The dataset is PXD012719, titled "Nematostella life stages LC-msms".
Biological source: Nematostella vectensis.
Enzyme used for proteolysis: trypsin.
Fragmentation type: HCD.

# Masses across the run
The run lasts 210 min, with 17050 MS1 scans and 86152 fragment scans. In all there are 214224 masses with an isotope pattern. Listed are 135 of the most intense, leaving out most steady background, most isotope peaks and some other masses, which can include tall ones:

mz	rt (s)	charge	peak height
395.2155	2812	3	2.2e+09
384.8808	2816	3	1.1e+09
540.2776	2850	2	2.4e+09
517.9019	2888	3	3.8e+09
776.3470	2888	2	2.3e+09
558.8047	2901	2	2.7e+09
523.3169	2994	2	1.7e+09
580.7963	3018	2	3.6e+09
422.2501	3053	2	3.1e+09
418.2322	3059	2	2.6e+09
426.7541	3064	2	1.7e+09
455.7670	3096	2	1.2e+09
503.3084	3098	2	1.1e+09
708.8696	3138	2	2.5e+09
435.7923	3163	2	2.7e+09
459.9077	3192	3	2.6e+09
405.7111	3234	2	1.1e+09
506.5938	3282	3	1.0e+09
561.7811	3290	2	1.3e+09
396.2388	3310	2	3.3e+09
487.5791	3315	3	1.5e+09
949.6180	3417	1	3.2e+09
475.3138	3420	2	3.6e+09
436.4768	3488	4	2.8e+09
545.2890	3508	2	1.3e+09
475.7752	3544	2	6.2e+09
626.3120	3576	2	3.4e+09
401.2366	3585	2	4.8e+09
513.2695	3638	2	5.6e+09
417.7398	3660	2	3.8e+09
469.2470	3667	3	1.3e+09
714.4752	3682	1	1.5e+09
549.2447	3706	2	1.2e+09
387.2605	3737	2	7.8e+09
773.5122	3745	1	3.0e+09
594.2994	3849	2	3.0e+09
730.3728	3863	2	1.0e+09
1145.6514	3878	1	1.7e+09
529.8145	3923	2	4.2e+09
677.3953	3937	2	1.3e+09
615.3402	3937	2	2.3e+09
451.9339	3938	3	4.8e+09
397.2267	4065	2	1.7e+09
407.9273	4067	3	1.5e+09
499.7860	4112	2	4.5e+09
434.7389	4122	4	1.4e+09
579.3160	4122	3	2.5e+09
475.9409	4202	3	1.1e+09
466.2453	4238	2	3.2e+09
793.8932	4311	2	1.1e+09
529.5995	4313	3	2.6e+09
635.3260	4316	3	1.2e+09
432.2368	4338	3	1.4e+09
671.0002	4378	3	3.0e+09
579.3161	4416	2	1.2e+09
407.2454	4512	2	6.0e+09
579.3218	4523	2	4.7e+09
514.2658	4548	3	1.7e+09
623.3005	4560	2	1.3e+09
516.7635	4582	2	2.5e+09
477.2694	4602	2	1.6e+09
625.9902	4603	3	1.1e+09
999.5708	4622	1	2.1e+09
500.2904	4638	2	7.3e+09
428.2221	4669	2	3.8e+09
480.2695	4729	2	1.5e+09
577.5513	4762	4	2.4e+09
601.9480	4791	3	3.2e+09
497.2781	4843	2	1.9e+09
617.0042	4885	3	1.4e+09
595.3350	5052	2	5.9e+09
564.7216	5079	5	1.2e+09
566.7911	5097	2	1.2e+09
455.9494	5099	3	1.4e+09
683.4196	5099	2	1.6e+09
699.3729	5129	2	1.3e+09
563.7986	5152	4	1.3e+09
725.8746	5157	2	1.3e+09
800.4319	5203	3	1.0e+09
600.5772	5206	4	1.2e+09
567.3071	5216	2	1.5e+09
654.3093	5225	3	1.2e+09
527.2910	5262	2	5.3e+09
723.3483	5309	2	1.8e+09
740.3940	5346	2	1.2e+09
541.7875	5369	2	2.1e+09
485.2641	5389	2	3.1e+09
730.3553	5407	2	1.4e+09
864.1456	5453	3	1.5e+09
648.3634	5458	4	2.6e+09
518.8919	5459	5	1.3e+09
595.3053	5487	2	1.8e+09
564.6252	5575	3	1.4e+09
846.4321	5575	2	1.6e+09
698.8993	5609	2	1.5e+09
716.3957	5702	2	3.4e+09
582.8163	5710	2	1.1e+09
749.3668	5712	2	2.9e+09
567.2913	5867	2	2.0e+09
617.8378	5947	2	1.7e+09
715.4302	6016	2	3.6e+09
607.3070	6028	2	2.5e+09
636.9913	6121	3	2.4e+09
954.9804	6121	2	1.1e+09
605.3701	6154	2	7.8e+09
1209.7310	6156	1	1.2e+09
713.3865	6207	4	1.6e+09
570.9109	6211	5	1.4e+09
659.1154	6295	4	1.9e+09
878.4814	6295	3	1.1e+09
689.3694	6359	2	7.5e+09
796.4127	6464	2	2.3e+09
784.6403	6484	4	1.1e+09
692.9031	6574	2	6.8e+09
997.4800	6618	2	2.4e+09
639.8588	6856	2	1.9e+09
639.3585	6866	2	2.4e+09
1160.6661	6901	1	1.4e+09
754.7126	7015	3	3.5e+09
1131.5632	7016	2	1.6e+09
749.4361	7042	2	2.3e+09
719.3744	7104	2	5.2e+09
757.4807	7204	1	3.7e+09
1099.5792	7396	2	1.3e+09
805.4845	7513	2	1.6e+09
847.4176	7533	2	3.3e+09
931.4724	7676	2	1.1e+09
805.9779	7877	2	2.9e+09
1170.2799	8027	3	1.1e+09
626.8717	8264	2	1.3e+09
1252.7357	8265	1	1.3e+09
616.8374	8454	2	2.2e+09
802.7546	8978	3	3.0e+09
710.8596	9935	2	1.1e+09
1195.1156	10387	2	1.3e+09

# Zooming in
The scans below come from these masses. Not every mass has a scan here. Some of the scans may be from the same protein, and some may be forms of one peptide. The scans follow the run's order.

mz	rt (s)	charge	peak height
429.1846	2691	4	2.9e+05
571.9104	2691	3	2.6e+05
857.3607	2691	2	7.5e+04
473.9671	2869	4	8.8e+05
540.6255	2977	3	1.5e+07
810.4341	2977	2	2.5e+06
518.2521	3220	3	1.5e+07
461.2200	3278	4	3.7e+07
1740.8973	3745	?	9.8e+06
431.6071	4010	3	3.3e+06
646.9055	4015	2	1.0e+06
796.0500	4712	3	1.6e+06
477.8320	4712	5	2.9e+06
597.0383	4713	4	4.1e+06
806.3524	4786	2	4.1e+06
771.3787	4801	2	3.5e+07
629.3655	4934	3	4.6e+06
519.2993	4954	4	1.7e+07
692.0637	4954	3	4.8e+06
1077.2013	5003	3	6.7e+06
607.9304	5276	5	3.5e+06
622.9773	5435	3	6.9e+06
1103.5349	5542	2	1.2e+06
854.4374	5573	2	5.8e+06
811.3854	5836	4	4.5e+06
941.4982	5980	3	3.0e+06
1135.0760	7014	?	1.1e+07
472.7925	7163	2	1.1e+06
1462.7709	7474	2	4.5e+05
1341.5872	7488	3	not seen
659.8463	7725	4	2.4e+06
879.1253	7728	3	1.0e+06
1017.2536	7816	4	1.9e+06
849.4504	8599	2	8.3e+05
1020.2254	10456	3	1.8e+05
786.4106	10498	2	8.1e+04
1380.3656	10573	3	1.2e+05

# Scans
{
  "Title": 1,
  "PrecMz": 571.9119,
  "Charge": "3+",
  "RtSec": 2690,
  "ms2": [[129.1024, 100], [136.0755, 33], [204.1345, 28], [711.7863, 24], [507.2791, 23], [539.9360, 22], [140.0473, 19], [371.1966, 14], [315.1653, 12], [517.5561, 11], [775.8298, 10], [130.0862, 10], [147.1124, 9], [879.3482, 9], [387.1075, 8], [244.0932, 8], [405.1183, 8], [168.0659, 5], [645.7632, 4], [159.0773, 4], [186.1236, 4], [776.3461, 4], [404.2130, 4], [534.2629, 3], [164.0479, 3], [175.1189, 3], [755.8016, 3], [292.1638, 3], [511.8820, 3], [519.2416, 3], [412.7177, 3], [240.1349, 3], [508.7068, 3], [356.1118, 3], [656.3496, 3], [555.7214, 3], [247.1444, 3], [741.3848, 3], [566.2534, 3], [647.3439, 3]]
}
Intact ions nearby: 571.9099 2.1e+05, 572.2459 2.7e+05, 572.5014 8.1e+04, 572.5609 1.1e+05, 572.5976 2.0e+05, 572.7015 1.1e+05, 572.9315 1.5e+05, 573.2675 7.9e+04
Marked peaks:
147.1124  y1 +K
204.1345  y2 +G
404.2130  y4 +AE
879.3482  y8
508.7068  y9++ +H
711.7863  y12++ +DQY
775.8298  y13++ +K
517.5561  y13+++
292.1638  b2 +YK
555.7214  b8++
755.8016  b12++
129.1024  y1-H2O
130.0862  y1-NH3
186.1236  y2-H2O
315.1653  y3-H2O
645.7632  y11-NH3++
136.0755  imm. Y
Match: YKDQYHC[+57.0215]DEAAEGK, probability 0.99
Protein: Golgi apparatus protein 1 (NEMVEDRAFT_v1g81294, A7RHA9)

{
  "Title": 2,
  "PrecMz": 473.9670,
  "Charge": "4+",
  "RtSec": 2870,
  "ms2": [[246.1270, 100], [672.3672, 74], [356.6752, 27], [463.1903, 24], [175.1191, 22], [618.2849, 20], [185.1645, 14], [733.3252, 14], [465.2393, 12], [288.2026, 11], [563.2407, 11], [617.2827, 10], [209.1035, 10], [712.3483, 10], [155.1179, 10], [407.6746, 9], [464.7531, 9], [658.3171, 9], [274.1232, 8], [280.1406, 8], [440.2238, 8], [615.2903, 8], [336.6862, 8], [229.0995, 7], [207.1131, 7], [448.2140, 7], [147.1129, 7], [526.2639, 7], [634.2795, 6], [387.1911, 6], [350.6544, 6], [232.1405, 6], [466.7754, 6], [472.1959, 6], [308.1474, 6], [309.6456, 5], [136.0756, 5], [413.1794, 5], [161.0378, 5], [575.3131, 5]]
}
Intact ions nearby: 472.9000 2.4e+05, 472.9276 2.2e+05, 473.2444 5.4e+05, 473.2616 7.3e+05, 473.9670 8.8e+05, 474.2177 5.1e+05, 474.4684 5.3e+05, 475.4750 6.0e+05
Marked peaks:
175.1191  y1 +R
232.1405  y2 +G
448.2140  y4 +SE
563.2407  y5 +D
350.6544  y6++ +H
407.6746  y8++ +GG
472.1959  y9++ +E
209.1035  b2 +AH
280.1406  b3 +A
463.1903  y9-H2O++
Match: AHALTDGNGLEGGHDSEGR, probability 0.99
Protein: Transient receptor potential cation channel subfamily M member-like 2 (TRPM2, A7T1N0)

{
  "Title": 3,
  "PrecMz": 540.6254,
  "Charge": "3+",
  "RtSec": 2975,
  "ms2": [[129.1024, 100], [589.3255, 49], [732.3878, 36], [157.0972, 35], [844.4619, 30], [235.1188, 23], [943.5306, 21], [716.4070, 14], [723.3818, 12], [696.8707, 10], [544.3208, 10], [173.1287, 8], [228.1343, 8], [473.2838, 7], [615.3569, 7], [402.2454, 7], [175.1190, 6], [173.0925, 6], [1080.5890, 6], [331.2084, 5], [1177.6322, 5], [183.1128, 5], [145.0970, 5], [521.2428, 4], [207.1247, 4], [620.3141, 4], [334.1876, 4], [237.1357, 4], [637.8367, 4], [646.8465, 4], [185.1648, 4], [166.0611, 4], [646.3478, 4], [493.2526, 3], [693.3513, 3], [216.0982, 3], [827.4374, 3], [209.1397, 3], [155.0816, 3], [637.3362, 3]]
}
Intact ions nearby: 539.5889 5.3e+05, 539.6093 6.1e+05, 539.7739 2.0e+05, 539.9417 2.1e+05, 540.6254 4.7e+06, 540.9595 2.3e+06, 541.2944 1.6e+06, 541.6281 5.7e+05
Marked peaks:
175.1190  y1 +R
331.2084  y3 +GV
402.2454  y4 +A
473.2838  y5 +A
544.3208  y6 +A
615.3569  y7 +A
716.4070  y8 +T
844.4619  y9 +Q
943.5306  y10 +V
1080.5890  y11 +H
589.3255  y12++ +P
646.3478  y13++ +N
696.8707  y14++ +T
732.3878  y15++ +A
157.0972  b2 +GV
228.1343  b3 +A
723.3818  b16++
827.4374  y9-NH3
637.3362  y13-H2O++
637.8367  y13-NH3++
129.1024  a2
145.0970  internal AT-CO
155.0816  internal AT-H2O
173.0925  internal AT
207.1247  internal PH-CO
209.1397  internal HV-CO
216.0982  internal TN
235.1188  internal PH
237.1357  internal HV
334.1876  internal PHV
646.8465  y13++ iso1
Match: GVATNPHVQTAAAAGVR, probability 0.99
Protein: Secretory carrier-associated membrane protein (NEMVEDRAFT_v1g218524, A7SWE3)

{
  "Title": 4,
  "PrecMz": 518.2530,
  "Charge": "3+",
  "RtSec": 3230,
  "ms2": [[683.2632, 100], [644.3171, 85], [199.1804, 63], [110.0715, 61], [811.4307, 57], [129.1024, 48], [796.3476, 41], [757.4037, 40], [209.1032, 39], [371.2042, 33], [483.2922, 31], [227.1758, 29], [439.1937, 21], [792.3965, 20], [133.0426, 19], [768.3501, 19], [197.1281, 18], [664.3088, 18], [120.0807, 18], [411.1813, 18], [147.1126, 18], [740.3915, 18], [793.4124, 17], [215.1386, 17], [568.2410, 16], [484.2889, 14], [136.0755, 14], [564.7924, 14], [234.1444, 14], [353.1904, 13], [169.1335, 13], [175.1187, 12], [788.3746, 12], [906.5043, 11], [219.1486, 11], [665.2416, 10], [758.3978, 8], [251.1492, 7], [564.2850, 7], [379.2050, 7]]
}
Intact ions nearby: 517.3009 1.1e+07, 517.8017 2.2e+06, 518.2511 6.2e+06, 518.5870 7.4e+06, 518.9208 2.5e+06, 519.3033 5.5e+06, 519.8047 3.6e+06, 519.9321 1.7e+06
Marked peaks:
147.1126  y1 +K
234.1444  y2 +S
371.2042  y3 +H
484.2889  y4 +L
644.3171  y5 +C[+57.0215]
757.4037  y6 +L
379.2050  y6++
209.1032  b2 +HA
439.1937  b4 +TE
568.2410  b5 +E
683.2632  b6 +D
796.3476  b7 +L
129.1024  y1-H2O
353.1904  y3-H2O
664.3088  y11-NH3++
768.3501  a7
199.1804  internal LL-CO
227.1758  internal LL
251.1492  internal LH
411.1813  internal C[+57.0215]LH
110.0715  imm. H
133.0426  imm. C(cam)
Match: HATEEDLLC[+57.0215]LHSK, probability 0.99
Protein: Histone deacetylase domain-containing protein (NEMVEDRAFT_v1g11424, A7SSG8)

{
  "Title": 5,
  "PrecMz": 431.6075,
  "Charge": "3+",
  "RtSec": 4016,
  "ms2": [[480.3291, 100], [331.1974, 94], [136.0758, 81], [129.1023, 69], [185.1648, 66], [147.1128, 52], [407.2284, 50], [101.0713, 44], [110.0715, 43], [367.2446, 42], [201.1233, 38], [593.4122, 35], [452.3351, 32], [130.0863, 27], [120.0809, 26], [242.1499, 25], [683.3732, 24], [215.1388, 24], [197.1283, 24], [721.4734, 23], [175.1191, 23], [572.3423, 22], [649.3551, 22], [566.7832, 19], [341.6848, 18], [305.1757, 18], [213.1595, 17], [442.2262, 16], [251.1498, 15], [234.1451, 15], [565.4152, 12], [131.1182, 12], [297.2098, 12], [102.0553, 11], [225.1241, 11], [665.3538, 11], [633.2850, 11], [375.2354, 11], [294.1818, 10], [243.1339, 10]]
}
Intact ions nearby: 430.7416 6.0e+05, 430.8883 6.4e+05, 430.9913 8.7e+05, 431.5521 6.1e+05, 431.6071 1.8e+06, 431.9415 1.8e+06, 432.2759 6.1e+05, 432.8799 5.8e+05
Marked peaks:
147.1128  y1 +K
234.1451  y2 +S
331.1974  y3 +P
572.3423  y5 +LQ
367.2446  b3 +RPL
480.3291  b4 +I
593.4122  b5 +L
297.2098  b5++
721.4734  b6 +Q
129.1023  y1-H2O
130.0863  y1-NH3
442.2262  y4-NH3
683.3732  y6-NH3
175.1191  b3-H2O++
452.3351  a4
565.4152  a5
242.1499  internal LQ
101.0713  imm. Q
Match: RPLILQLQPSK, probability 0.99
Protein: dynamin GTPase (NEMVEDRAFT_v1g174867, A7SVT4)

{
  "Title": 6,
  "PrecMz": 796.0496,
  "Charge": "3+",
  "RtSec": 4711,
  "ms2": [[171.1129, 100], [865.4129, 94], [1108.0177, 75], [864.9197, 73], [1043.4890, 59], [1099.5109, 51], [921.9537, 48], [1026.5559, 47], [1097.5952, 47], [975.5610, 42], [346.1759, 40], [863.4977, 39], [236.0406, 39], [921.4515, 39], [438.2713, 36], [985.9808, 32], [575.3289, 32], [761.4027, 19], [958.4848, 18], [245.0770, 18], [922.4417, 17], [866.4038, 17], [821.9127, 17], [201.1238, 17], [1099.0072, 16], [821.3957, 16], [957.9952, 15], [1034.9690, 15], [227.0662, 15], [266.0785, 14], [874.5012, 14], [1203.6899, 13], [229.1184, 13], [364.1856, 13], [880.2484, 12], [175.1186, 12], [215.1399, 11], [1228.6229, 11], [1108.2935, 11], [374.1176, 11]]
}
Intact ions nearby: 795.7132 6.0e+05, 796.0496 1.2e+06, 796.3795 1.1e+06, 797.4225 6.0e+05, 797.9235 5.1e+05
Marked peaks:
438.2713  y3 +YKK
575.3289  y4 +H
761.4027  y5 +W
874.5012  y6 +L
821.3957  y12++
864.9197  y13++ +S
921.4515  y14++ +I
985.9808  y15++ +E
1043.4890  y16++ +D
1108.0177  y17++ +E
171.1129  b2 +AV
1034.9690  y16-NH3++
1099.0072  y17-H2O++
1099.5109  y17-NH3++
201.1238  internal IS
227.0662  internal ED-H2O
229.1184  internal VE
245.0770  internal ED
374.1176  internal EDE
921.9537  y14++ iso1
Match: AVEDEISNEC[+57.0215]HNLLWHYKK via the M+1 peak, probability 0.99
Protein: Golgi apparatus protein 1 (NEMVEDRAFT_v1g81294, A7RHA9)

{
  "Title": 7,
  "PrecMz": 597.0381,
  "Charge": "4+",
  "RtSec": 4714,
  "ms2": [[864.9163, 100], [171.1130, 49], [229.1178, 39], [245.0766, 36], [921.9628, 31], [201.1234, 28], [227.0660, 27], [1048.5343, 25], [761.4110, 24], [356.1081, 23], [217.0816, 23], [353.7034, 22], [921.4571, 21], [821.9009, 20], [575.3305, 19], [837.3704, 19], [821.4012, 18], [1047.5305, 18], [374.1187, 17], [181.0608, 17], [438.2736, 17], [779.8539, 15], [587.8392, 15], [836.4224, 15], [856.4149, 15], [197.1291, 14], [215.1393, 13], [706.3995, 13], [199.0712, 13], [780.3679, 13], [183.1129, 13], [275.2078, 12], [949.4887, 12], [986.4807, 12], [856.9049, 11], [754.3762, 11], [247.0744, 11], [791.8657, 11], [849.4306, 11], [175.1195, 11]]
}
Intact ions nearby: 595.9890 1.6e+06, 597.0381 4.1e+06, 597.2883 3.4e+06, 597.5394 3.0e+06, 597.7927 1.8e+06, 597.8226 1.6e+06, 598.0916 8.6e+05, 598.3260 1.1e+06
Marked peaks:
275.2078  y2 +KK
438.2736  y3 +Y
575.3305  y4 +H
761.4110  y5 +W
821.4012  y12++
864.9163  y13++ +S
921.4571  y14++ +I
171.1130  b2 +AV
356.1081  internal EDE-H2O
374.1187  internal EDE
821.9009  y12++ iso1
921.9628  y14++ iso1
Match: AVEDEISNEC[+57.0215]HNLLWHYKK, probability 0.90
Protein: Golgi apparatus protein 1 (NEMVEDRAFT_v1g81294, A7RHA9)

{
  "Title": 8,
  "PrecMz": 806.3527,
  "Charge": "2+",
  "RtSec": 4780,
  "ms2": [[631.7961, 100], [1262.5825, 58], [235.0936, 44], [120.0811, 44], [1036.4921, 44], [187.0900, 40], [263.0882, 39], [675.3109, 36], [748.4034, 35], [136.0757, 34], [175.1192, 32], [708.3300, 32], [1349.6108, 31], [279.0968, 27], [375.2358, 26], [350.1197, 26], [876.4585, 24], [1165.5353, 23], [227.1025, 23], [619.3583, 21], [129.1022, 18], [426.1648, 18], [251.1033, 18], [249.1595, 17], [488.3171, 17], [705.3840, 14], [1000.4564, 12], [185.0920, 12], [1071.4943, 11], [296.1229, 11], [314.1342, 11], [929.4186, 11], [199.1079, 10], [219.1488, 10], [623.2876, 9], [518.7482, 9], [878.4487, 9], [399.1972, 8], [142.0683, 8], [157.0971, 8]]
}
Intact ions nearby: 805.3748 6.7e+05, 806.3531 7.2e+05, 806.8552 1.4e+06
Marked peaks:
175.1192  y1 +R
375.2358  y3 +TV
488.3171  y4 +L
619.3583  y5 +M
748.4034  y6 +E
876.4585  y7 +Q
1036.4921  y8 +C[+57.0215]
518.7482  y8++
1165.5353  y9 +E
1262.5825  y10 +P
631.7961  y10++
1349.6108  y11 +S
675.3109  y11++
263.0882  b2 +MM
350.1197  b3 +S
623.2876  y10-NH3++
235.0936  a2
157.0971  internal SP-CO
185.0920  internal SP
199.1079  internal PE-CO
227.1025  internal PE
296.1229  internal SPE-H2O
314.1342  internal SPE
Match: MMSPEC[+57.0215]QEMLTVR, probability 0.99
Protein: Golgi apparatus protein 1 (NEMVEDRAFT_v1g81294, A7RHA9)

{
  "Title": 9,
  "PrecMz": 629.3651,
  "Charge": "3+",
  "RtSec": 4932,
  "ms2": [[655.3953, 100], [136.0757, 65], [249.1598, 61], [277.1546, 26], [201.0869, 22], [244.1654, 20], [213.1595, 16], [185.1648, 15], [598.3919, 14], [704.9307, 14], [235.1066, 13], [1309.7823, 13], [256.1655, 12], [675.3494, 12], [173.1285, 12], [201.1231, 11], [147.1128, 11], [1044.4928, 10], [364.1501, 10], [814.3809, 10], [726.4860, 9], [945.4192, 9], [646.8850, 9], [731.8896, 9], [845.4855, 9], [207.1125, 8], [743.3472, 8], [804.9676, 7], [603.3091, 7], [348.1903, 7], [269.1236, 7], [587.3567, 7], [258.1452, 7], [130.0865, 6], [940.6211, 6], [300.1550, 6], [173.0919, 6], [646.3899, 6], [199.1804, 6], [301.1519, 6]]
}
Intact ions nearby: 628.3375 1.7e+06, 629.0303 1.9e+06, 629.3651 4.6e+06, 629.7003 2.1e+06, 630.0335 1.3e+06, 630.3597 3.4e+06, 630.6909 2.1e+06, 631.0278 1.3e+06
Marked peaks:
147.1128  y1 +K
598.3919  y5
726.4860  y6 +K
940.6211  y8 +TI
1309.7823  y12
655.3953  y12++
704.9307  y13++ +V
804.9676  y15++ +AE
277.1546  b2 +LY
348.1903  b3 +A
130.0865  y1-NH3
258.1452  y2-NH3
646.3899  y12-H2O++
646.8850  y12-NH3++
249.1598  a2
173.0919  internal AE-CO
201.0869  internal AE
207.1125  internal YA-CO
235.1066  internal YA
269.1236  internal PGN
300.1550  internal AEV
364.1501  internal YAE
136.0757  imm. Y
Match: LYAEVPGNTTIKPLLQK via the M+1 peak, probability 0.99
Protein: Transient receptor potential cation channel subfamily M member-like 2 (TRPM2, A7T1N0)

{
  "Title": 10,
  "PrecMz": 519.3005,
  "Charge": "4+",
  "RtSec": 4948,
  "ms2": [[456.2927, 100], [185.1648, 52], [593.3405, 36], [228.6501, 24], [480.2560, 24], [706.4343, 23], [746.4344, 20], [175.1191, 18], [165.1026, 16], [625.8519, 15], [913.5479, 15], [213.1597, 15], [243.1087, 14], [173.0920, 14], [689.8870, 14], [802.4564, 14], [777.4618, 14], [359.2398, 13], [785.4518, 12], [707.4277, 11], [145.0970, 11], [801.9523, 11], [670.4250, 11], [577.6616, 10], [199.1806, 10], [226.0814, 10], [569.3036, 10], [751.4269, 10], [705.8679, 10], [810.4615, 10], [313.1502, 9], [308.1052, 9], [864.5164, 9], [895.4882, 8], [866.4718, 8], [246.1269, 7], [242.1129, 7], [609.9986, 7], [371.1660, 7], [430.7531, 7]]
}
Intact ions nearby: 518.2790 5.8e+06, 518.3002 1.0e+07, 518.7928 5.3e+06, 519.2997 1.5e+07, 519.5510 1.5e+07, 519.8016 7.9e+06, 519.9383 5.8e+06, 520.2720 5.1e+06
Marked peaks:
175.1191  y1 +R
359.2398  y3 +AL
456.2927  y4 +P
228.6501  y4++
670.4250  y6 +TL
785.4518  y7 +D
913.5479  y8 +K
689.8870  y12++
746.4344  y13++ +L
810.4615  y14++ +Q
213.1597  b2 +VL
801.9523  y14-NH3++
185.1648  a2
243.1087  internal NQ
371.1660  internal NQQ
802.4564  y14-NH3++ iso1
Match: VLNQQLTNHIKDTLPALR, probability 0.99
Protein: dynamin GTPase (NEMVEDRAFT_v1g174867, A7SVT4)

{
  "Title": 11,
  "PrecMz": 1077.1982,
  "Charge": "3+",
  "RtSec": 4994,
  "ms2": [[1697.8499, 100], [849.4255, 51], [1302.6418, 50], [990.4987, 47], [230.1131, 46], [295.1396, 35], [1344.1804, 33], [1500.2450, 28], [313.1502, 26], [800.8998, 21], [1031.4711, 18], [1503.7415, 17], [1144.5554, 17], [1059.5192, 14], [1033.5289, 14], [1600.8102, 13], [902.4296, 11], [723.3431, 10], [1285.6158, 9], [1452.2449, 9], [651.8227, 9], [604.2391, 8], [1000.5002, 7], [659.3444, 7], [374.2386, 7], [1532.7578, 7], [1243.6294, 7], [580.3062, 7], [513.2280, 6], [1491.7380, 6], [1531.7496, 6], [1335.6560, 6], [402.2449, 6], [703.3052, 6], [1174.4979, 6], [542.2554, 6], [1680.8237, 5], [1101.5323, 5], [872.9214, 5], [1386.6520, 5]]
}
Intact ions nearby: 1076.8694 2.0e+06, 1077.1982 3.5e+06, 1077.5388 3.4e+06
Marked peaks:
402.2449  y3 +NLR
659.3444  y5 +QE
902.4296  y7 +NE
1031.4711  y8 +E
1144.5554  y9 +I
1243.6294  y10 +V
1503.7415  y12 +PY
800.8998  y13++ +P
1697.8499  y14 +P
849.4255  y14++
1344.1804  y23++
1500.2450  y26++ +PSQ
1000.5002  y26+++
230.1131  b2 +TQ
542.2554  b5 +PSQ
1531.7496  b14
1285.6158  b23++
1680.8237  y14-NH3
1335.6560  y23-NH3++
1491.7380  y26-NH3++
1033.5289  b10-NH3
295.1396  internal QPS-H2O
313.1502  internal QPS
580.3062  internal PSQPAV
1532.7578  b14 iso1
Match: TQPSQPAVLQTHQDPPPYVIENEQENLR via the M+1 peak, probability 0.90
Protein: Secretory carrier-associated membrane protein (NEMVEDRAFT_v1g218524, A7SWE3)

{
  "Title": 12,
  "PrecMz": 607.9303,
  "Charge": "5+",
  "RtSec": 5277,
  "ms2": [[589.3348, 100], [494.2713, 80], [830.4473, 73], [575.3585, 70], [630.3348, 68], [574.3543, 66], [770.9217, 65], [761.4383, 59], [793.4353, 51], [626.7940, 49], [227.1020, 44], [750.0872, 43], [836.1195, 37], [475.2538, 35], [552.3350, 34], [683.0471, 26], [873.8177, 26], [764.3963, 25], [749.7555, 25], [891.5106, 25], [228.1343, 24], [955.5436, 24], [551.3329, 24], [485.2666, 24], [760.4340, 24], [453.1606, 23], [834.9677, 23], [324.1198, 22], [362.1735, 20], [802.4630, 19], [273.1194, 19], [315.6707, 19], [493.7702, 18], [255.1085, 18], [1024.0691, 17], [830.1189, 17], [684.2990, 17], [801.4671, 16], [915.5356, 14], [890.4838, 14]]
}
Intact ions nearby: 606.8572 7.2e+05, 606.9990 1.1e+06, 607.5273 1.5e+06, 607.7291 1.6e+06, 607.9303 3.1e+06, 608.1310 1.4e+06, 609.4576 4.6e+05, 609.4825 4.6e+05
Marked peaks:
630.3348  y5
315.6707  y5++
770.9217  y14++
834.9677  y15++ +K
891.5106  y16++ +L
955.5436  y17++ +Q
1024.0691  y18++ +H
683.0471  y18+++
749.7555  y20+++ +SI
793.4353  y21+++ +M
836.1195  y22+++ +Q
873.8177  y23+++ +L
255.1085  internal GNT-H2O
273.1194  internal GNT
750.0872  y20+++ iso1
Match: AAGNTLQMSIHQLKPGRPGGYIIPFNPR via the M+2 peak, probability 0.85 / something else, probability 0.15
Protein: a variant or close relative of ADP-ribosylhydrolase ARH1 (NEMVEDRAFT_v1g235880, A7SS51)

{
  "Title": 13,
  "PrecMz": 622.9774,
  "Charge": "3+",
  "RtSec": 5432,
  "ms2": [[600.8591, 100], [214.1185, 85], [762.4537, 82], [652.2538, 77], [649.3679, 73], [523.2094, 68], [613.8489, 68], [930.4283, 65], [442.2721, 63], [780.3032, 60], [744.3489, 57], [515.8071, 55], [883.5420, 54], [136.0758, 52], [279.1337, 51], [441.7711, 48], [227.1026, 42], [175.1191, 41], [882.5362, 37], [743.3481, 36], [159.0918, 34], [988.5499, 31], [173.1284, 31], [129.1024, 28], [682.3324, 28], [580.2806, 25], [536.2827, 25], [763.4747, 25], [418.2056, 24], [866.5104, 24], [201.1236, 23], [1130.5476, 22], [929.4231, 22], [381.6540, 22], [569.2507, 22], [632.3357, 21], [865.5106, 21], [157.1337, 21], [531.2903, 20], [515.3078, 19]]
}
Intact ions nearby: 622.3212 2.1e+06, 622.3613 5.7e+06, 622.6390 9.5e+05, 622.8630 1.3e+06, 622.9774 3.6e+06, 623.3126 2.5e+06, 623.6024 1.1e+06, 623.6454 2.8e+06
Marked peaks:
175.1191  y1 +R
523.2094  y4 +GC[+57.0215]M
652.2538  y5 +E
780.3032  y6 +Q
536.2827  b5
649.3679  b6 +L
762.4537  b7 +I
988.5499  b9 +PE
381.6540  y6-H2O++
157.1337  a2
Match: ALDVHLIPEVQEGC[+57.0215]MR, probability 0.99
Protein: Golgi apparatus protein 1 (NEMVEDRAFT_v1g81294, A7RHA9)

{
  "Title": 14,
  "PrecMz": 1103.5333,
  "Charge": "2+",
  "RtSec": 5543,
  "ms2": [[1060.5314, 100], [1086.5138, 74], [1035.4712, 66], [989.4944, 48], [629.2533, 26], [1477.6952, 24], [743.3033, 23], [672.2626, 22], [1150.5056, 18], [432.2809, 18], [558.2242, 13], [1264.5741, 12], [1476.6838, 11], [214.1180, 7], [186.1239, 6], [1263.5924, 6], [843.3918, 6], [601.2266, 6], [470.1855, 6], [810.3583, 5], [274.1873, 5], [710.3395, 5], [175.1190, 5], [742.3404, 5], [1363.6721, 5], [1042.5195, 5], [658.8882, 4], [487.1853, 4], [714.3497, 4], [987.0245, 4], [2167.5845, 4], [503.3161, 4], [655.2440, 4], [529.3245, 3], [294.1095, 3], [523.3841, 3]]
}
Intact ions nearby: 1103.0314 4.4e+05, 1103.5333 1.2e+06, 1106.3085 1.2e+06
Marked peaks:
175.1190  y1 +R
274.1873  y2 +V
810.3583  y6
1035.4712  y8 +PQ
1150.5056  y9 +D
1263.5924  y10 +I
1476.6838  y12 +NV
214.1180  b2 +NV
710.3395  b7-H2O
186.1239  a2
1477.6952  y12 iso1
Match: NVDGQTINVIDPQYEDEVR via the M+2 peak, probability 0.80 / NVDGQTIN[+0.9840]VIDPQYEDEVR via the M+1 peak, probability 0.10
Protein: Transient receptor potential cation channel subfamily M member-like 2 (TRPM2, A7T1N0)

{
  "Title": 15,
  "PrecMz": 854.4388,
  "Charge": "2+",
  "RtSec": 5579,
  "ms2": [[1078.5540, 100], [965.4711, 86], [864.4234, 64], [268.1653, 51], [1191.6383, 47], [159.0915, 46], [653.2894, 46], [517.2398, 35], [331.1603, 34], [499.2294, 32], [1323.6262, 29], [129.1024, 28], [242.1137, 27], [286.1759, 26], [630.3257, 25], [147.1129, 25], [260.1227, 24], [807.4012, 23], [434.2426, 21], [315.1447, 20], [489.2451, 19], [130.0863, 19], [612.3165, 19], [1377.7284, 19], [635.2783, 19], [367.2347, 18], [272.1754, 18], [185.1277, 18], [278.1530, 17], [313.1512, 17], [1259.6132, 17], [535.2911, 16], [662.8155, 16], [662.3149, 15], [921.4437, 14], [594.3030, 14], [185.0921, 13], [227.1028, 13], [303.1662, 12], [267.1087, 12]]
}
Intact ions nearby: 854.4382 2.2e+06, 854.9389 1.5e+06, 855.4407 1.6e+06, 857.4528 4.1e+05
Marked peaks:
147.1129  y1 +K
278.1530  y2 +M
434.2426  y4 +GV
535.2911  y5 +T
807.4012  y8 +GTN
864.4234  y9 +G
965.4711  y10 +T
1078.5540  y11 +I
1191.6383  y12 +I
1377.7284  y13 +W
260.1227  b3 +TTG
331.1603  b4 +A
517.2398  b5 +W
630.3257  b6 +I
129.1024  y1-H2O
130.0863  y1-NH3
185.0921  b2-H2O
242.1137  b3-H2O
313.1512  b4-H2O
499.2294  b5-H2O
612.3165  b6-H2O
303.1662  a4
489.2451  a5
315.1447  internal GAW
159.0915  imm. W
Match: TTGAWIITGGTNTGVMK, probability 0.99
Protein: Transient receptor potential cation channel subfamily M member-like 2 (TRPM2, A7T1N0)

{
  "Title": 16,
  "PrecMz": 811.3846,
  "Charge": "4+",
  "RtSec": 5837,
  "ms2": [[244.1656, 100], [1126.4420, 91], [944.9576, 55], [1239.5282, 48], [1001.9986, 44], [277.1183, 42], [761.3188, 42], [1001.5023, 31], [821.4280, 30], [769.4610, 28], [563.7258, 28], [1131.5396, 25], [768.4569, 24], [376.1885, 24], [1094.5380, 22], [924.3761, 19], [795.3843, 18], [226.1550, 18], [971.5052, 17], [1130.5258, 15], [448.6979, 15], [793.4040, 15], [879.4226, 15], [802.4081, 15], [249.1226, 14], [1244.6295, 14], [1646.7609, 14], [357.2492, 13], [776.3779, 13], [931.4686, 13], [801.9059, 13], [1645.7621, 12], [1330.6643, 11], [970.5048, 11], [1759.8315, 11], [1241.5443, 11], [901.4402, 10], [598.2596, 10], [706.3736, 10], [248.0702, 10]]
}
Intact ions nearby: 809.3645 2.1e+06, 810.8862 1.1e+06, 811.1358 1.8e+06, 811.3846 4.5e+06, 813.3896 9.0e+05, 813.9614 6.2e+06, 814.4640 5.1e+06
Marked peaks:
244.1656  y2 +PK
357.2492  y3 +I
931.4686  y9
1094.5380  y10 +Y
1330.6643  y12 +HV
821.4280  y15++ +PTL
901.4402  y16++ +C[+57.0215]
944.9576  y17++ +S
1001.5023  y18++ +I
598.2596  b6
761.3188  b7 +Y
924.3761  b8 +Y
1126.4420  b10 +SD
563.7258  b10++
1239.5282  b11 +I
1241.5443  b22++
226.1550  y2-H2O
248.0702  internal SC[+57.0215]
1001.9986  y18++ iso1
Match: SATHSNYYSDIISC[+57.0215]PTLHVYGDTDSVIPK via the M+2 peak, probability 0.99
Protein: Serine hydrolase domain-containing protein (NEMVEDRAFT_v1g210684, A7SDP4)

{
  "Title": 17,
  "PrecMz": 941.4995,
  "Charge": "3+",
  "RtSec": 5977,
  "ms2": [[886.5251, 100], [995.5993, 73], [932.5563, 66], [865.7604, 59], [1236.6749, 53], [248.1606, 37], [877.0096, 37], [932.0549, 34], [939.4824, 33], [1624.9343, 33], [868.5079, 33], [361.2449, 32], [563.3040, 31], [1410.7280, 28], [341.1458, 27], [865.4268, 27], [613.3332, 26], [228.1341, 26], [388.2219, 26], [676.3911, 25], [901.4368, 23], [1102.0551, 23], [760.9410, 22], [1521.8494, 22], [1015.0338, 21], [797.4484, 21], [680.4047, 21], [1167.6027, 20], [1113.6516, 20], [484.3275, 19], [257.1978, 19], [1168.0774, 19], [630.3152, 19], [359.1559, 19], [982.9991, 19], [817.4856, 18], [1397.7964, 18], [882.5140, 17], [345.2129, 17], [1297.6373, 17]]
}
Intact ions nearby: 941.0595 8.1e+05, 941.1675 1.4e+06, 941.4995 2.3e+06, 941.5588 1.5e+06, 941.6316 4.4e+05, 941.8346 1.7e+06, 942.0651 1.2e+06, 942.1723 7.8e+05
Marked peaks: nothing assigned
Match: unknown
Seems to contain ions of: KKGGIGNINIPILSDLTK/2 at m/z 941.06, with y2 248.1606, b2 257.1978, y3 361.2449, b5 484.3275, y5 563.3040, y6 676.3911, b9 882.5140, y8 886.5251, b10 995.5993, y10 1113.6516, y13 1397.7964, y16 1624.9343

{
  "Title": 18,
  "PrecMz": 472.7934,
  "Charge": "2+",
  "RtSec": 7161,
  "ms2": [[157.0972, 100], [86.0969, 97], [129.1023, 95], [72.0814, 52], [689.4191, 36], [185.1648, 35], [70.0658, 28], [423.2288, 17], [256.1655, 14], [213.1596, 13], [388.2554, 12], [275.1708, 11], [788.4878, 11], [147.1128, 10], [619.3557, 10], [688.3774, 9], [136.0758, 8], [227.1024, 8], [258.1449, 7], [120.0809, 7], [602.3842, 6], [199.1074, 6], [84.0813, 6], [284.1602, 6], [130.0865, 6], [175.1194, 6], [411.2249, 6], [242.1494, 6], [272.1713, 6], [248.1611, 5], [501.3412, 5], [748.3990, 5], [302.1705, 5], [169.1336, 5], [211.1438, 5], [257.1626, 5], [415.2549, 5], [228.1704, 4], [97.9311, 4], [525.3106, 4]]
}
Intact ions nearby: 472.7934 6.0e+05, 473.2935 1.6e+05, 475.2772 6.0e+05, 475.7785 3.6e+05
Marked peaks:
147.1128  y1 +K
275.1708  y2 +Q
388.2554  y3 +L
501.3412  y4 +I
228.1704  b2 +KV
129.1023  y1-H2O
130.0865  y1-NH3
257.1626  y2-H2O
258.1449  y2-NH3
211.1438  b2-NH3
72.0814  imm. V
84.0813  imm. K-NH3
86.0969  imm. L/I
Match: KVSEILQK, probability 0.90
Protein: Uncharacterized protein (NEMVEDRAFT_v1g221252, A7T280)

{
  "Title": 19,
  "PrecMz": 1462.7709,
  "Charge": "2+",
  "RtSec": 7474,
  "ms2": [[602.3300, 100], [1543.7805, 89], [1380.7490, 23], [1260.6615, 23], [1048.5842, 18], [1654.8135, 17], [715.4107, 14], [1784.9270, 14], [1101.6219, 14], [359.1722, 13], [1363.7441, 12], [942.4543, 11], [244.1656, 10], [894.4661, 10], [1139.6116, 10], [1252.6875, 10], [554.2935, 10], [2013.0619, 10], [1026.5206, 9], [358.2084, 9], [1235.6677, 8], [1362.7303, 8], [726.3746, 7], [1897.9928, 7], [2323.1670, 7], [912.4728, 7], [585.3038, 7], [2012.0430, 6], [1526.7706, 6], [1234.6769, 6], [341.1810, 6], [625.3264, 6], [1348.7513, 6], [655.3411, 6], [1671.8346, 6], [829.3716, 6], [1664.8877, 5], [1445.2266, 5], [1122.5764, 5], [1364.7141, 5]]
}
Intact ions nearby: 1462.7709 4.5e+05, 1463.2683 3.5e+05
Marked peaks:
244.1656  y2 +PK
358.2084  y3 +N
602.3300  y5 +PF
715.4107  y6 +I
1048.5842  y9 +GYI
1260.6615  y11 +PD
1543.7805  y14 +PGE
1671.8346  y15 +Q
1784.9270  y16 +L
1897.9928  y17 +L
2012.0430  y18 +N
625.3264  b7
726.3746  b8 +T
912.4728  b10 +SV
1026.5206  b11 +N
1139.6116  b12 +L
1252.6875  b13 +L
1380.7490  b14 +Q
341.1810  y3-NH3
585.3038  y5-NH3
1654.8135  y15-NH3
894.4661  b10-H2O
1122.5764  b12-NH3
1234.6769  b13-H2O
1235.6677  b13-NH3
1362.7303  b14-H2O
359.1722  internal PFN
554.2935  internal PGGTIQ
1363.7441  b14-H2O iso1
2013.0619  y18 iso1
Match: APGGTIQTSVNLLQPGEPDGYIIPFNPK via the M+1 peak, probability 0.90
Protein: ADP-ribosylhydrolase ARH1 (NEMVEDRAFT_v1g235880, A7SS51)

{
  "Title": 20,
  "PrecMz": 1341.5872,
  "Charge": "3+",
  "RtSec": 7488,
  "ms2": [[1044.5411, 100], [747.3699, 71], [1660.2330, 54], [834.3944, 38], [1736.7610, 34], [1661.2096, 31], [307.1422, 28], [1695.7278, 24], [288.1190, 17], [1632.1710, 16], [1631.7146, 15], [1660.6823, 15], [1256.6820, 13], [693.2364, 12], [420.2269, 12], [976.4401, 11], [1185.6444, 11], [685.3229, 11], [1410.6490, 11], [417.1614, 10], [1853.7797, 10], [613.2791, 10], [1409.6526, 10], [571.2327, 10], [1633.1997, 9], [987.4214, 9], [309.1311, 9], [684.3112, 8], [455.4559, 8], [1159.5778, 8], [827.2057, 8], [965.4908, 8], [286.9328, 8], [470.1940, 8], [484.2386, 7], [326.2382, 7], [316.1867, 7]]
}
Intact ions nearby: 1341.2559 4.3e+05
Marked peaks:
307.1422  y2 +C[+57.0215]K
420.2269  y3 +L
747.3699  y6 +PTE
834.3944  y7 +S
1044.5411  y9 +PL
1159.5778  y10 +D
1409.6526  y12 +SY
1736.7610  y15 +PDD
976.4401  y17++ +SK
1410.6490  y23++
1631.7146  y27++
1660.2330  y28++ +G
1695.7278  y29++ +A
316.1867  b3 +TIT
484.2386  b5-H2O
613.2791  b6-H2O
684.3112  b7-H2O
288.1190  internal TGE
417.1614  internal TGEE
693.2364  internal PDDSYD
Match: TITGEEAGPDN[+0.9840]DEYGWWFSKPDDSYDPLSPTELC[+57.0215]K via the M+2 peak, probability 0.65 / TITGEEAGPDNDEYGWWFSKPDDSYDPLSPTELC[+57.0215]K via the M+3 peak, probability 0.20
Protein: Serine hydrolase domain-containing protein (NEMVEDRAFT_v1g210684, A7SDP4)

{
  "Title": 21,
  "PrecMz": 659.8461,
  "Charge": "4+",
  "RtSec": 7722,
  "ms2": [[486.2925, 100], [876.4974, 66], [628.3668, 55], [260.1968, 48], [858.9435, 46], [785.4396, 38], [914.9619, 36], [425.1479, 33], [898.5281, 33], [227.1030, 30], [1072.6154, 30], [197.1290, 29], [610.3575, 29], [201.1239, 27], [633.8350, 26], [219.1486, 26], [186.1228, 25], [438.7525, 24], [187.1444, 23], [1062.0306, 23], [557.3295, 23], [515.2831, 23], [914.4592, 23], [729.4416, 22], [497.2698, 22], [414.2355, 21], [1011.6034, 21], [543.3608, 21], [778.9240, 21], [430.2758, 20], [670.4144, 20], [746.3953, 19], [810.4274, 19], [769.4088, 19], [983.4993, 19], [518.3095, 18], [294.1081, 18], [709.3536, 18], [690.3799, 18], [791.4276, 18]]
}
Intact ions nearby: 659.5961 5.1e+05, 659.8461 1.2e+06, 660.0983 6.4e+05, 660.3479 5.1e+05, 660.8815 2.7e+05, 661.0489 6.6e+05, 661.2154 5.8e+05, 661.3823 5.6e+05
Marked peaks:
260.1968  y2 +LK
486.2925  y4 +PE
557.3295  y5 +A
670.4144  y6 +L
785.4396  y7 +D
898.5281  y8 +L
1011.6034  y9 +L
778.9240  y13++
858.9435  y14++ +C[+57.0215]
186.1228  b2 +GK
414.2355  b4 +DI
515.2831  b5 +T
628.3668  b6 +L
791.4276  b7 +Y
914.4592  y15-NH3++
497.2698  b5-H2O
610.3575  b6-H2O
227.1030  internal PE
914.9619  y15-NH3++ iso1
Match: GKDITLYQC[+57.0215]NFFHLLDLAPELK via the M+1 peak, probability 0.99
Protein: Thiopurine S-methyltransferase (NEMVEDRAFT_v1g83542, A7RJ34)

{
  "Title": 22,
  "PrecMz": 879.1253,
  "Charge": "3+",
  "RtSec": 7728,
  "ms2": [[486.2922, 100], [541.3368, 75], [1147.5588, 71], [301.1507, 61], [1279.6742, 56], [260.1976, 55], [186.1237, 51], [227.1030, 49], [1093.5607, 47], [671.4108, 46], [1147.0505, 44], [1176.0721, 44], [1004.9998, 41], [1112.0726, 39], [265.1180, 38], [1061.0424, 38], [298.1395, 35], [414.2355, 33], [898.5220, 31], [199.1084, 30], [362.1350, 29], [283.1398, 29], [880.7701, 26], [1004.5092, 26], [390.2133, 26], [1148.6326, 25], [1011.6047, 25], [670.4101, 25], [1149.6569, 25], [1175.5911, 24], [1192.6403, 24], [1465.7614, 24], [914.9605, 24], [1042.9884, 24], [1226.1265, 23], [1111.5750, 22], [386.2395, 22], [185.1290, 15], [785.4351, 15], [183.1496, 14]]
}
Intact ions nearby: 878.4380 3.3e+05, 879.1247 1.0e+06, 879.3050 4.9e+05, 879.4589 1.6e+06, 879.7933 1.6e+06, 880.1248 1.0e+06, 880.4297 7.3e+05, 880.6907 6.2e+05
Marked peaks:
260.1976  y2 +LK
486.2922  y4 +PE
670.4101  y6 +LA
785.4351  y7 +D
898.5220  y8 +L
1011.6047  y9 +L
1004.5092  y16++
1061.0424  y17++ +L
1111.5750  y18++ +T
186.1237  b2 +GK
301.1507  b3 +D
414.2355  b4 +I
283.1398  b3-H2O
199.1084  b4-NH3++
386.2395  a4
298.1395  internal APE
1112.0726  y18++ iso1
Match: GKDITLYQC[+57.0215]NFFHLLDLAPELK, probability 0.99
Protein: Thiopurine S-methyltransferase (NEMVEDRAFT_v1g83542, A7RJ34)

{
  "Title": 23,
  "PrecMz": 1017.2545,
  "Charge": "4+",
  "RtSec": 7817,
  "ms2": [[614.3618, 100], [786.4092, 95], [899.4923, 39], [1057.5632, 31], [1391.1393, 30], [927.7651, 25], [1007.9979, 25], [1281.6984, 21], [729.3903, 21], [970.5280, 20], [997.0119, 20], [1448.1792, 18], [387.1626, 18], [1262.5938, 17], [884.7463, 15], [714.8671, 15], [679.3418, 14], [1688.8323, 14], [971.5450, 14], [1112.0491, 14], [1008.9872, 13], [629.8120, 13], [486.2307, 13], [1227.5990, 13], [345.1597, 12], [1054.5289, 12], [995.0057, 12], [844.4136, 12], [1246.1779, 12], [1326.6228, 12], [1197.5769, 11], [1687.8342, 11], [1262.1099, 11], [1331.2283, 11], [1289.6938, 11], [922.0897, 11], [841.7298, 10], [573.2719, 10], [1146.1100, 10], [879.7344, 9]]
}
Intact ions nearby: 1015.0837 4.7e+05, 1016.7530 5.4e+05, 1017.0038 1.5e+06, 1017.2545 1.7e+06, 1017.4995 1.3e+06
Marked peaks:
614.3618  y6
729.3903  y7 +D
786.4092  y8 +G
899.4923  y9 +L
970.5280  y10 +A
1057.5632  y11 +S
573.2719  b11++
629.8120  b12++ +L
679.3418  b13++ +V
714.8671  b14++ +A
997.0119  b19++
1054.5289  b20++ +D
1197.5769  b23++ +NGD
1262.1099  b24++ +E
841.7298  b24+++
1326.6228  b25++ +E
884.7463  b25+++
1391.1393  b26++ +E
927.7651  b26+++
Match: HAGDTHQLVEGLVAINHSIDNGDEEELLSALGDPAASIR via the M+2 peak, probability 0.85 / something else, probability 0.15
Protein: Uncharacterized protein (NEMVEDRAFT_v1g370, A7SXE4)

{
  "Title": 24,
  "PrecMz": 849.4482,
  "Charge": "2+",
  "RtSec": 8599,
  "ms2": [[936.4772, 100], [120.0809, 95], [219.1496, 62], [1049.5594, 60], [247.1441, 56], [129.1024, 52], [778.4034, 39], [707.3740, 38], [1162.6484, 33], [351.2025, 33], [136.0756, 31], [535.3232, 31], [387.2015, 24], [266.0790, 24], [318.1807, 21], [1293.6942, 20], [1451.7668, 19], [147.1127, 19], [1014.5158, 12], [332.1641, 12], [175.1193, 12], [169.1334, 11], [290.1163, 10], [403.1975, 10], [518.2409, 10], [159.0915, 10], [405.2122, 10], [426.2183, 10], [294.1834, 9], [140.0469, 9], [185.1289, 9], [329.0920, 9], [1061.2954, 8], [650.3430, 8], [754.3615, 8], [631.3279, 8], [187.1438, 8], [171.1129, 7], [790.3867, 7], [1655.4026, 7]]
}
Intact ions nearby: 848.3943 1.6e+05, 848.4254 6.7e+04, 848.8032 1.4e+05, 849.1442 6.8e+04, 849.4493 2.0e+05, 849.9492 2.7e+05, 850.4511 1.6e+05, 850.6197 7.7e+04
Marked peaks:
147.1127  y1 +K
294.1834  y2 +F
351.2025  y3 +G
535.3232  y5 +AL
650.3430  y6 +D
707.3740  y7 +G
778.4034  y8 +A
936.4772  y10 +SA
1049.5594  y11 +L
1162.6484  y12 +L
1293.6942  y13 +M
1451.7668  y15 +AS
247.1441  b2 +FV
318.1807  b3 +A
405.2122  b4 +S
129.1024  y1-H2O
387.2015  b4-H2O
518.2409  b5-H2O
631.3279  b6-H2O
219.1496  a2
171.1129  internal VA
185.1289  internal AL
290.1163  internal ASM
332.1641  internal SML
403.1975  internal ASML
120.0809  imm. F
Match: FVASMLLSAAGDALGFK, probability 0.99
Protein: a variant or close relative of ADP-ribosylhydrolase ARH1 (NEMVEDRAFT_v1g235880, A7SS51)

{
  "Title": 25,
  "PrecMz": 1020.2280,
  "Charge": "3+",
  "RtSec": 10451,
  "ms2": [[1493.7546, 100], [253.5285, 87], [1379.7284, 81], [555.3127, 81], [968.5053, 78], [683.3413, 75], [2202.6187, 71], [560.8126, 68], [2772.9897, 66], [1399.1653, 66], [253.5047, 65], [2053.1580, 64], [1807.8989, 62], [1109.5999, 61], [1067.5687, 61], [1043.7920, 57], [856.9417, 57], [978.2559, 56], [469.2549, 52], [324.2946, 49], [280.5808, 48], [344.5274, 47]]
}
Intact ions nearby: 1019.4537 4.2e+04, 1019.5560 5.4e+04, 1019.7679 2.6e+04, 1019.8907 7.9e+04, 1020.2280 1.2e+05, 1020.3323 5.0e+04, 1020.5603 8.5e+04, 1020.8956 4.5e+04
Marked peaks:
968.5053  y8
1067.5687  y9 +V
1379.7284  y12 +PNT
1493.7546  y14 +GG
1109.5999  b12
683.3413  b8-H2O
Match: SEAGSIGVPVVLLVLEGGPNTVATMYELIK via the M+2 peak, probability 0.60 / something else, probability 0.40
Protein: Transient receptor potential cation channel subfamily M member-like 2 (TRPM2, A7T1N0), if the peptide is right

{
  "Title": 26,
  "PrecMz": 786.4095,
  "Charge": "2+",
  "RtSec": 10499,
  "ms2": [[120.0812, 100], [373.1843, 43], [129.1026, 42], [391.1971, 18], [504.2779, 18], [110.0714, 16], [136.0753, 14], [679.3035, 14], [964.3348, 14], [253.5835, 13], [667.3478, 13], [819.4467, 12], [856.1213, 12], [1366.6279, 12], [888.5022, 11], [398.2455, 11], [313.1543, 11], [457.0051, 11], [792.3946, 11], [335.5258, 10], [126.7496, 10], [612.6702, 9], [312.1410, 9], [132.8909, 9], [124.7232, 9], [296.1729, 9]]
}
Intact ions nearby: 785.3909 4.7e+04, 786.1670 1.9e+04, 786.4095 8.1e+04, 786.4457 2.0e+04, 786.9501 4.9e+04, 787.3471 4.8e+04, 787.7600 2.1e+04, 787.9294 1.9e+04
Marked peaks:
679.3035  y6
792.3946  y7 +L
120.0812  imm. F
136.0753  imm. Y
Match: KVYLEFLGNFIDN, probability 0.60 / something else, probability 0.40
Protein: Serine hydrolase domain-containing protein (NEMVEDRAFT_v1g210684, A7SDP4), if the peptide is right

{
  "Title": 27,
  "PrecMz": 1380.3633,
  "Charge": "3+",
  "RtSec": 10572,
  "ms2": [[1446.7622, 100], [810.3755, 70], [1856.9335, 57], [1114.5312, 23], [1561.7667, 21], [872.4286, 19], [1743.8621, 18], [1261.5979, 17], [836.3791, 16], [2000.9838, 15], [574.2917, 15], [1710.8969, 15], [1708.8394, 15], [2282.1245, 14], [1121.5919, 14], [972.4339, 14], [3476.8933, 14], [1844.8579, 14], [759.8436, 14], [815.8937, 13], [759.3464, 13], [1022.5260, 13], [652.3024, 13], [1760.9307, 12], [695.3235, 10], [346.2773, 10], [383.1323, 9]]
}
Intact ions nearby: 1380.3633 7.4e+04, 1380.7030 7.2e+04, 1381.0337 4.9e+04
Marked peaks:
652.3024  y6
810.3755  y8 +SA
1022.5260  y10 +LV
1121.5919  y11 +V
1446.7622  y14 +PDI
1561.7667  y15 +D
1708.8394  y16 +F
2000.9838  y18 +YE
2282.1245  y21 +PIA
972.4339  b9
1114.5312  b11 +AA
1261.5979  b12 +F
695.3235  b13++ +Q
759.3464  b14++ +Q
815.8937  b15++ +I
1743.8621  b16 +L
872.4286  b16++
1856.9335  b17 +L
759.8436  b14++ iso1
Match: SHIGDADYIAAFQQILLPIAYEFDPDIVLVSAGFDSAR via the M+1 peak, probability 0.90
Protein: Histone deacetylase domain-containing protein (NEMVEDRAFT_v1g11424, A7SSG8)

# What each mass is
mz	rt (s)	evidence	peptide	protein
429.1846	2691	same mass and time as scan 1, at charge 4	YKDQYHC[+57.0215]DEAAEGK	Golgi apparatus protein 1 (A7RHA9)
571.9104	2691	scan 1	YKDQYHC[+57.0215]DEAAEGK	Golgi apparatus protein 1 (A7RHA9)
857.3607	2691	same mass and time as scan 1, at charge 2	YKDQYHC[+57.0215]DEAAEGK	Golgi apparatus protein 1 (A7RHA9)
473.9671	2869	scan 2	AHALTDGNGLEGGHDSEGR	TRPM2
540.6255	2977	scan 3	GVATNPHVQTAAAAGVR	Secretory carrier-associated membrane protein (A7SWE3)
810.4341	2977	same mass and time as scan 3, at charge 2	GVATNPHVQTAAAAGVR	Secretory carrier-associated membrane protein (A7SWE3)
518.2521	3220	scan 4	HATEEDLLC[+57.0215]LHSK	Histone deacetylase domain-containing protein (A7SSG8)
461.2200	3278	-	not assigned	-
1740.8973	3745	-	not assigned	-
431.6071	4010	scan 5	RPLILQLQPSK	dynamin GTPase (A7SVT4)
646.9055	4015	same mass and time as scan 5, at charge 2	RPLILQLQPSK	dynamin GTPase (A7SVT4)
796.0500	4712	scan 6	AVEDEISNEC[+57.0215]HNLLWHYKK via the M+1 peak	Golgi apparatus protein 1 (A7RHA9)
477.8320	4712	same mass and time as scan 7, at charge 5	AVEDEISNEC[+57.0215]HNLLWHYKK	Golgi apparatus protein 1 (A7RHA9)
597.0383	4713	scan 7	AVEDEISNEC[+57.0215]HNLLWHYKK	Golgi apparatus protein 1 (A7RHA9)
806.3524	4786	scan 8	MMSPEC[+57.0215]QEMLTVR	Golgi apparatus protein 1 (A7RHA9)
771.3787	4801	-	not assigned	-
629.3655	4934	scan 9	LYAEVPGNTTIKPLLQK via the M+1 peak	TRPM2
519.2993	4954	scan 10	VLNQQLTNHIKDTLPALR	dynamin GTPase (A7SVT4)
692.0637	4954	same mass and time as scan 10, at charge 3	VLNQQLTNHIKDTLPALR	dynamin GTPase (A7SVT4)
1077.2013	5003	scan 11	TQPSQPAVLQTHQDPPPYVIENEQENLR via the M+1 peak	Secretory carrier-associated membrane protein (A7SWE3)
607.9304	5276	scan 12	AAGNTLQMSIHQLKPGRPGGYIIPFNPR via the M+2 peak	a variant or close relative of ADP-ribosylhydrolase ARH1 (A7SS51)
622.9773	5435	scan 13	ALDVHLIPEVQEGC[+57.0215]MR	Golgi apparatus protein 1 (A7RHA9)
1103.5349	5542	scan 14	NVDGQTINVIDPQYEDEVR via the M+2 peak (uncertain)	TRPM2
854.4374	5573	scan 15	TTGAWIITGGTNTGVMK	TRPM2
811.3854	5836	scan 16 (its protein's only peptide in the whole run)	SATHSNYYSDIISC[+57.0215]PTLHVYGDTDSVIPK via the M+2 peak	Serine hydrolase domain-containing protein (A7SDP4) (rests on one peptide)
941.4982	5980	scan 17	not assigned	-
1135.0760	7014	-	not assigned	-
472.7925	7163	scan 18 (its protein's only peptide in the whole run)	KVSEILQK	Uncharacterized protein (A7T280) (rests on one peptide)
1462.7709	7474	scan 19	APGGTIQTSVNLLQPGEPDGYIIPFNPK via the M+1 peak	ADP-ribosylhydrolase ARH1 (A7SS51)
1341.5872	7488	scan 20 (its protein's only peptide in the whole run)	TITGEEAGPDN[+0.9840]DEYGWWFSKPDDSYDPLSPTELC[+57.0215]K via the M+2 peak (uncertain)	Serine hydrolase domain-containing protein (A7SDP4) (rests on one peptide)
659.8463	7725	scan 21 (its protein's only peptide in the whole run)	GKDITLYQC[+57.0215]NFFHLLDLAPELK via the M+1 peak	Thiopurine S-methyltransferase (A7RJ34) (rests on one peptide)
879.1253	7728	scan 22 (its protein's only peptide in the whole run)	GKDITLYQC[+57.0215]NFFHLLDLAPELK	Thiopurine S-methyltransferase (A7RJ34) (rests on one peptide)
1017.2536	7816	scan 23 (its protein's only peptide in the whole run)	HAGDTHQLVEGLVAINHSIDNGDEEELLSALGDPAASIR via the M+2 peak	Uncharacterized protein (A7SXE4) (rests on one peptide)
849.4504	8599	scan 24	FVASMLLSAAGDALGFK	a variant or close relative of ADP-ribosylhydrolase ARH1 (A7SS51)
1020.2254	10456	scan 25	SEAGSIGVPVVLLVLEGGPNTVATMYELIK via the M+2 peak (uncertain)	TRPM2, if the peptide is right
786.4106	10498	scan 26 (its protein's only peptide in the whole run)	KVYLEFLGNFIDN (uncertain)	Serine hydrolase domain-containing protein (A7SDP4), if the peptide is right (rests on one peptide)
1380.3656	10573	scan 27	SHIGDADYIAAFQQILLPIAYEFDPDIVLVSAGFDSAR via the M+1 peak	Histone deacetylase domain-containing protein (A7SSG8)

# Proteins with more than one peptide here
- Scans 1, 6, 7, 8 and 13: 4 peptides of Golgi apparatus protein 1 (NEMVEDRAFT_v1g81294, A7RHA9). These scans cover residues 35-53, 234-246, 271-284 and 519-534 of its 1065 residues.
- Scans 2, 9, 14 and 15: 4 peptides of Transient receptor potential cation channel subfamily M member-like 2 (TRPM2, A7T1N0). These scans cover residues 169-185, 345-363, 491-507 and 1214-1232 of its 1551 residues. Scan 25 may belong here too.
- Scans 3 and 11: 2 peptides of Secretory carrier-associated membrane protein (NEMVEDRAFT_v1g218524, A7SWE3). These scans cover residues 68-95 and 319-335 of its 341 residues.
- Scans 4 and 27: 2 peptides of Histone deacetylase domain-containing protein (NEMVEDRAFT_v1g11424, A7SSG8). These scans cover residues 59-71 and 242-279 of its 369 residues.
- Scans 5 and 10: 2 peptides of dynamin GTPase (NEMVEDRAFT_v1g174867, A7SVT4). These scans cover residues 67-77 and 280-297 of its 498 residues.
- Scans 12, 19 and 24: 3 peptides of ADP-ribosylhydrolase ARH1 (NEMVEDRAFT_v1g235880, A7SS51) or of its close relatives.
- Scans 16 and 20: 2 peptides of Serine hydrolase domain-containing protein (NEMVEDRAFT_v1g210684, A7SDP4). These scans cover residues 54-88 and 147-175 of its 219 residues. Scan 26 may belong here too.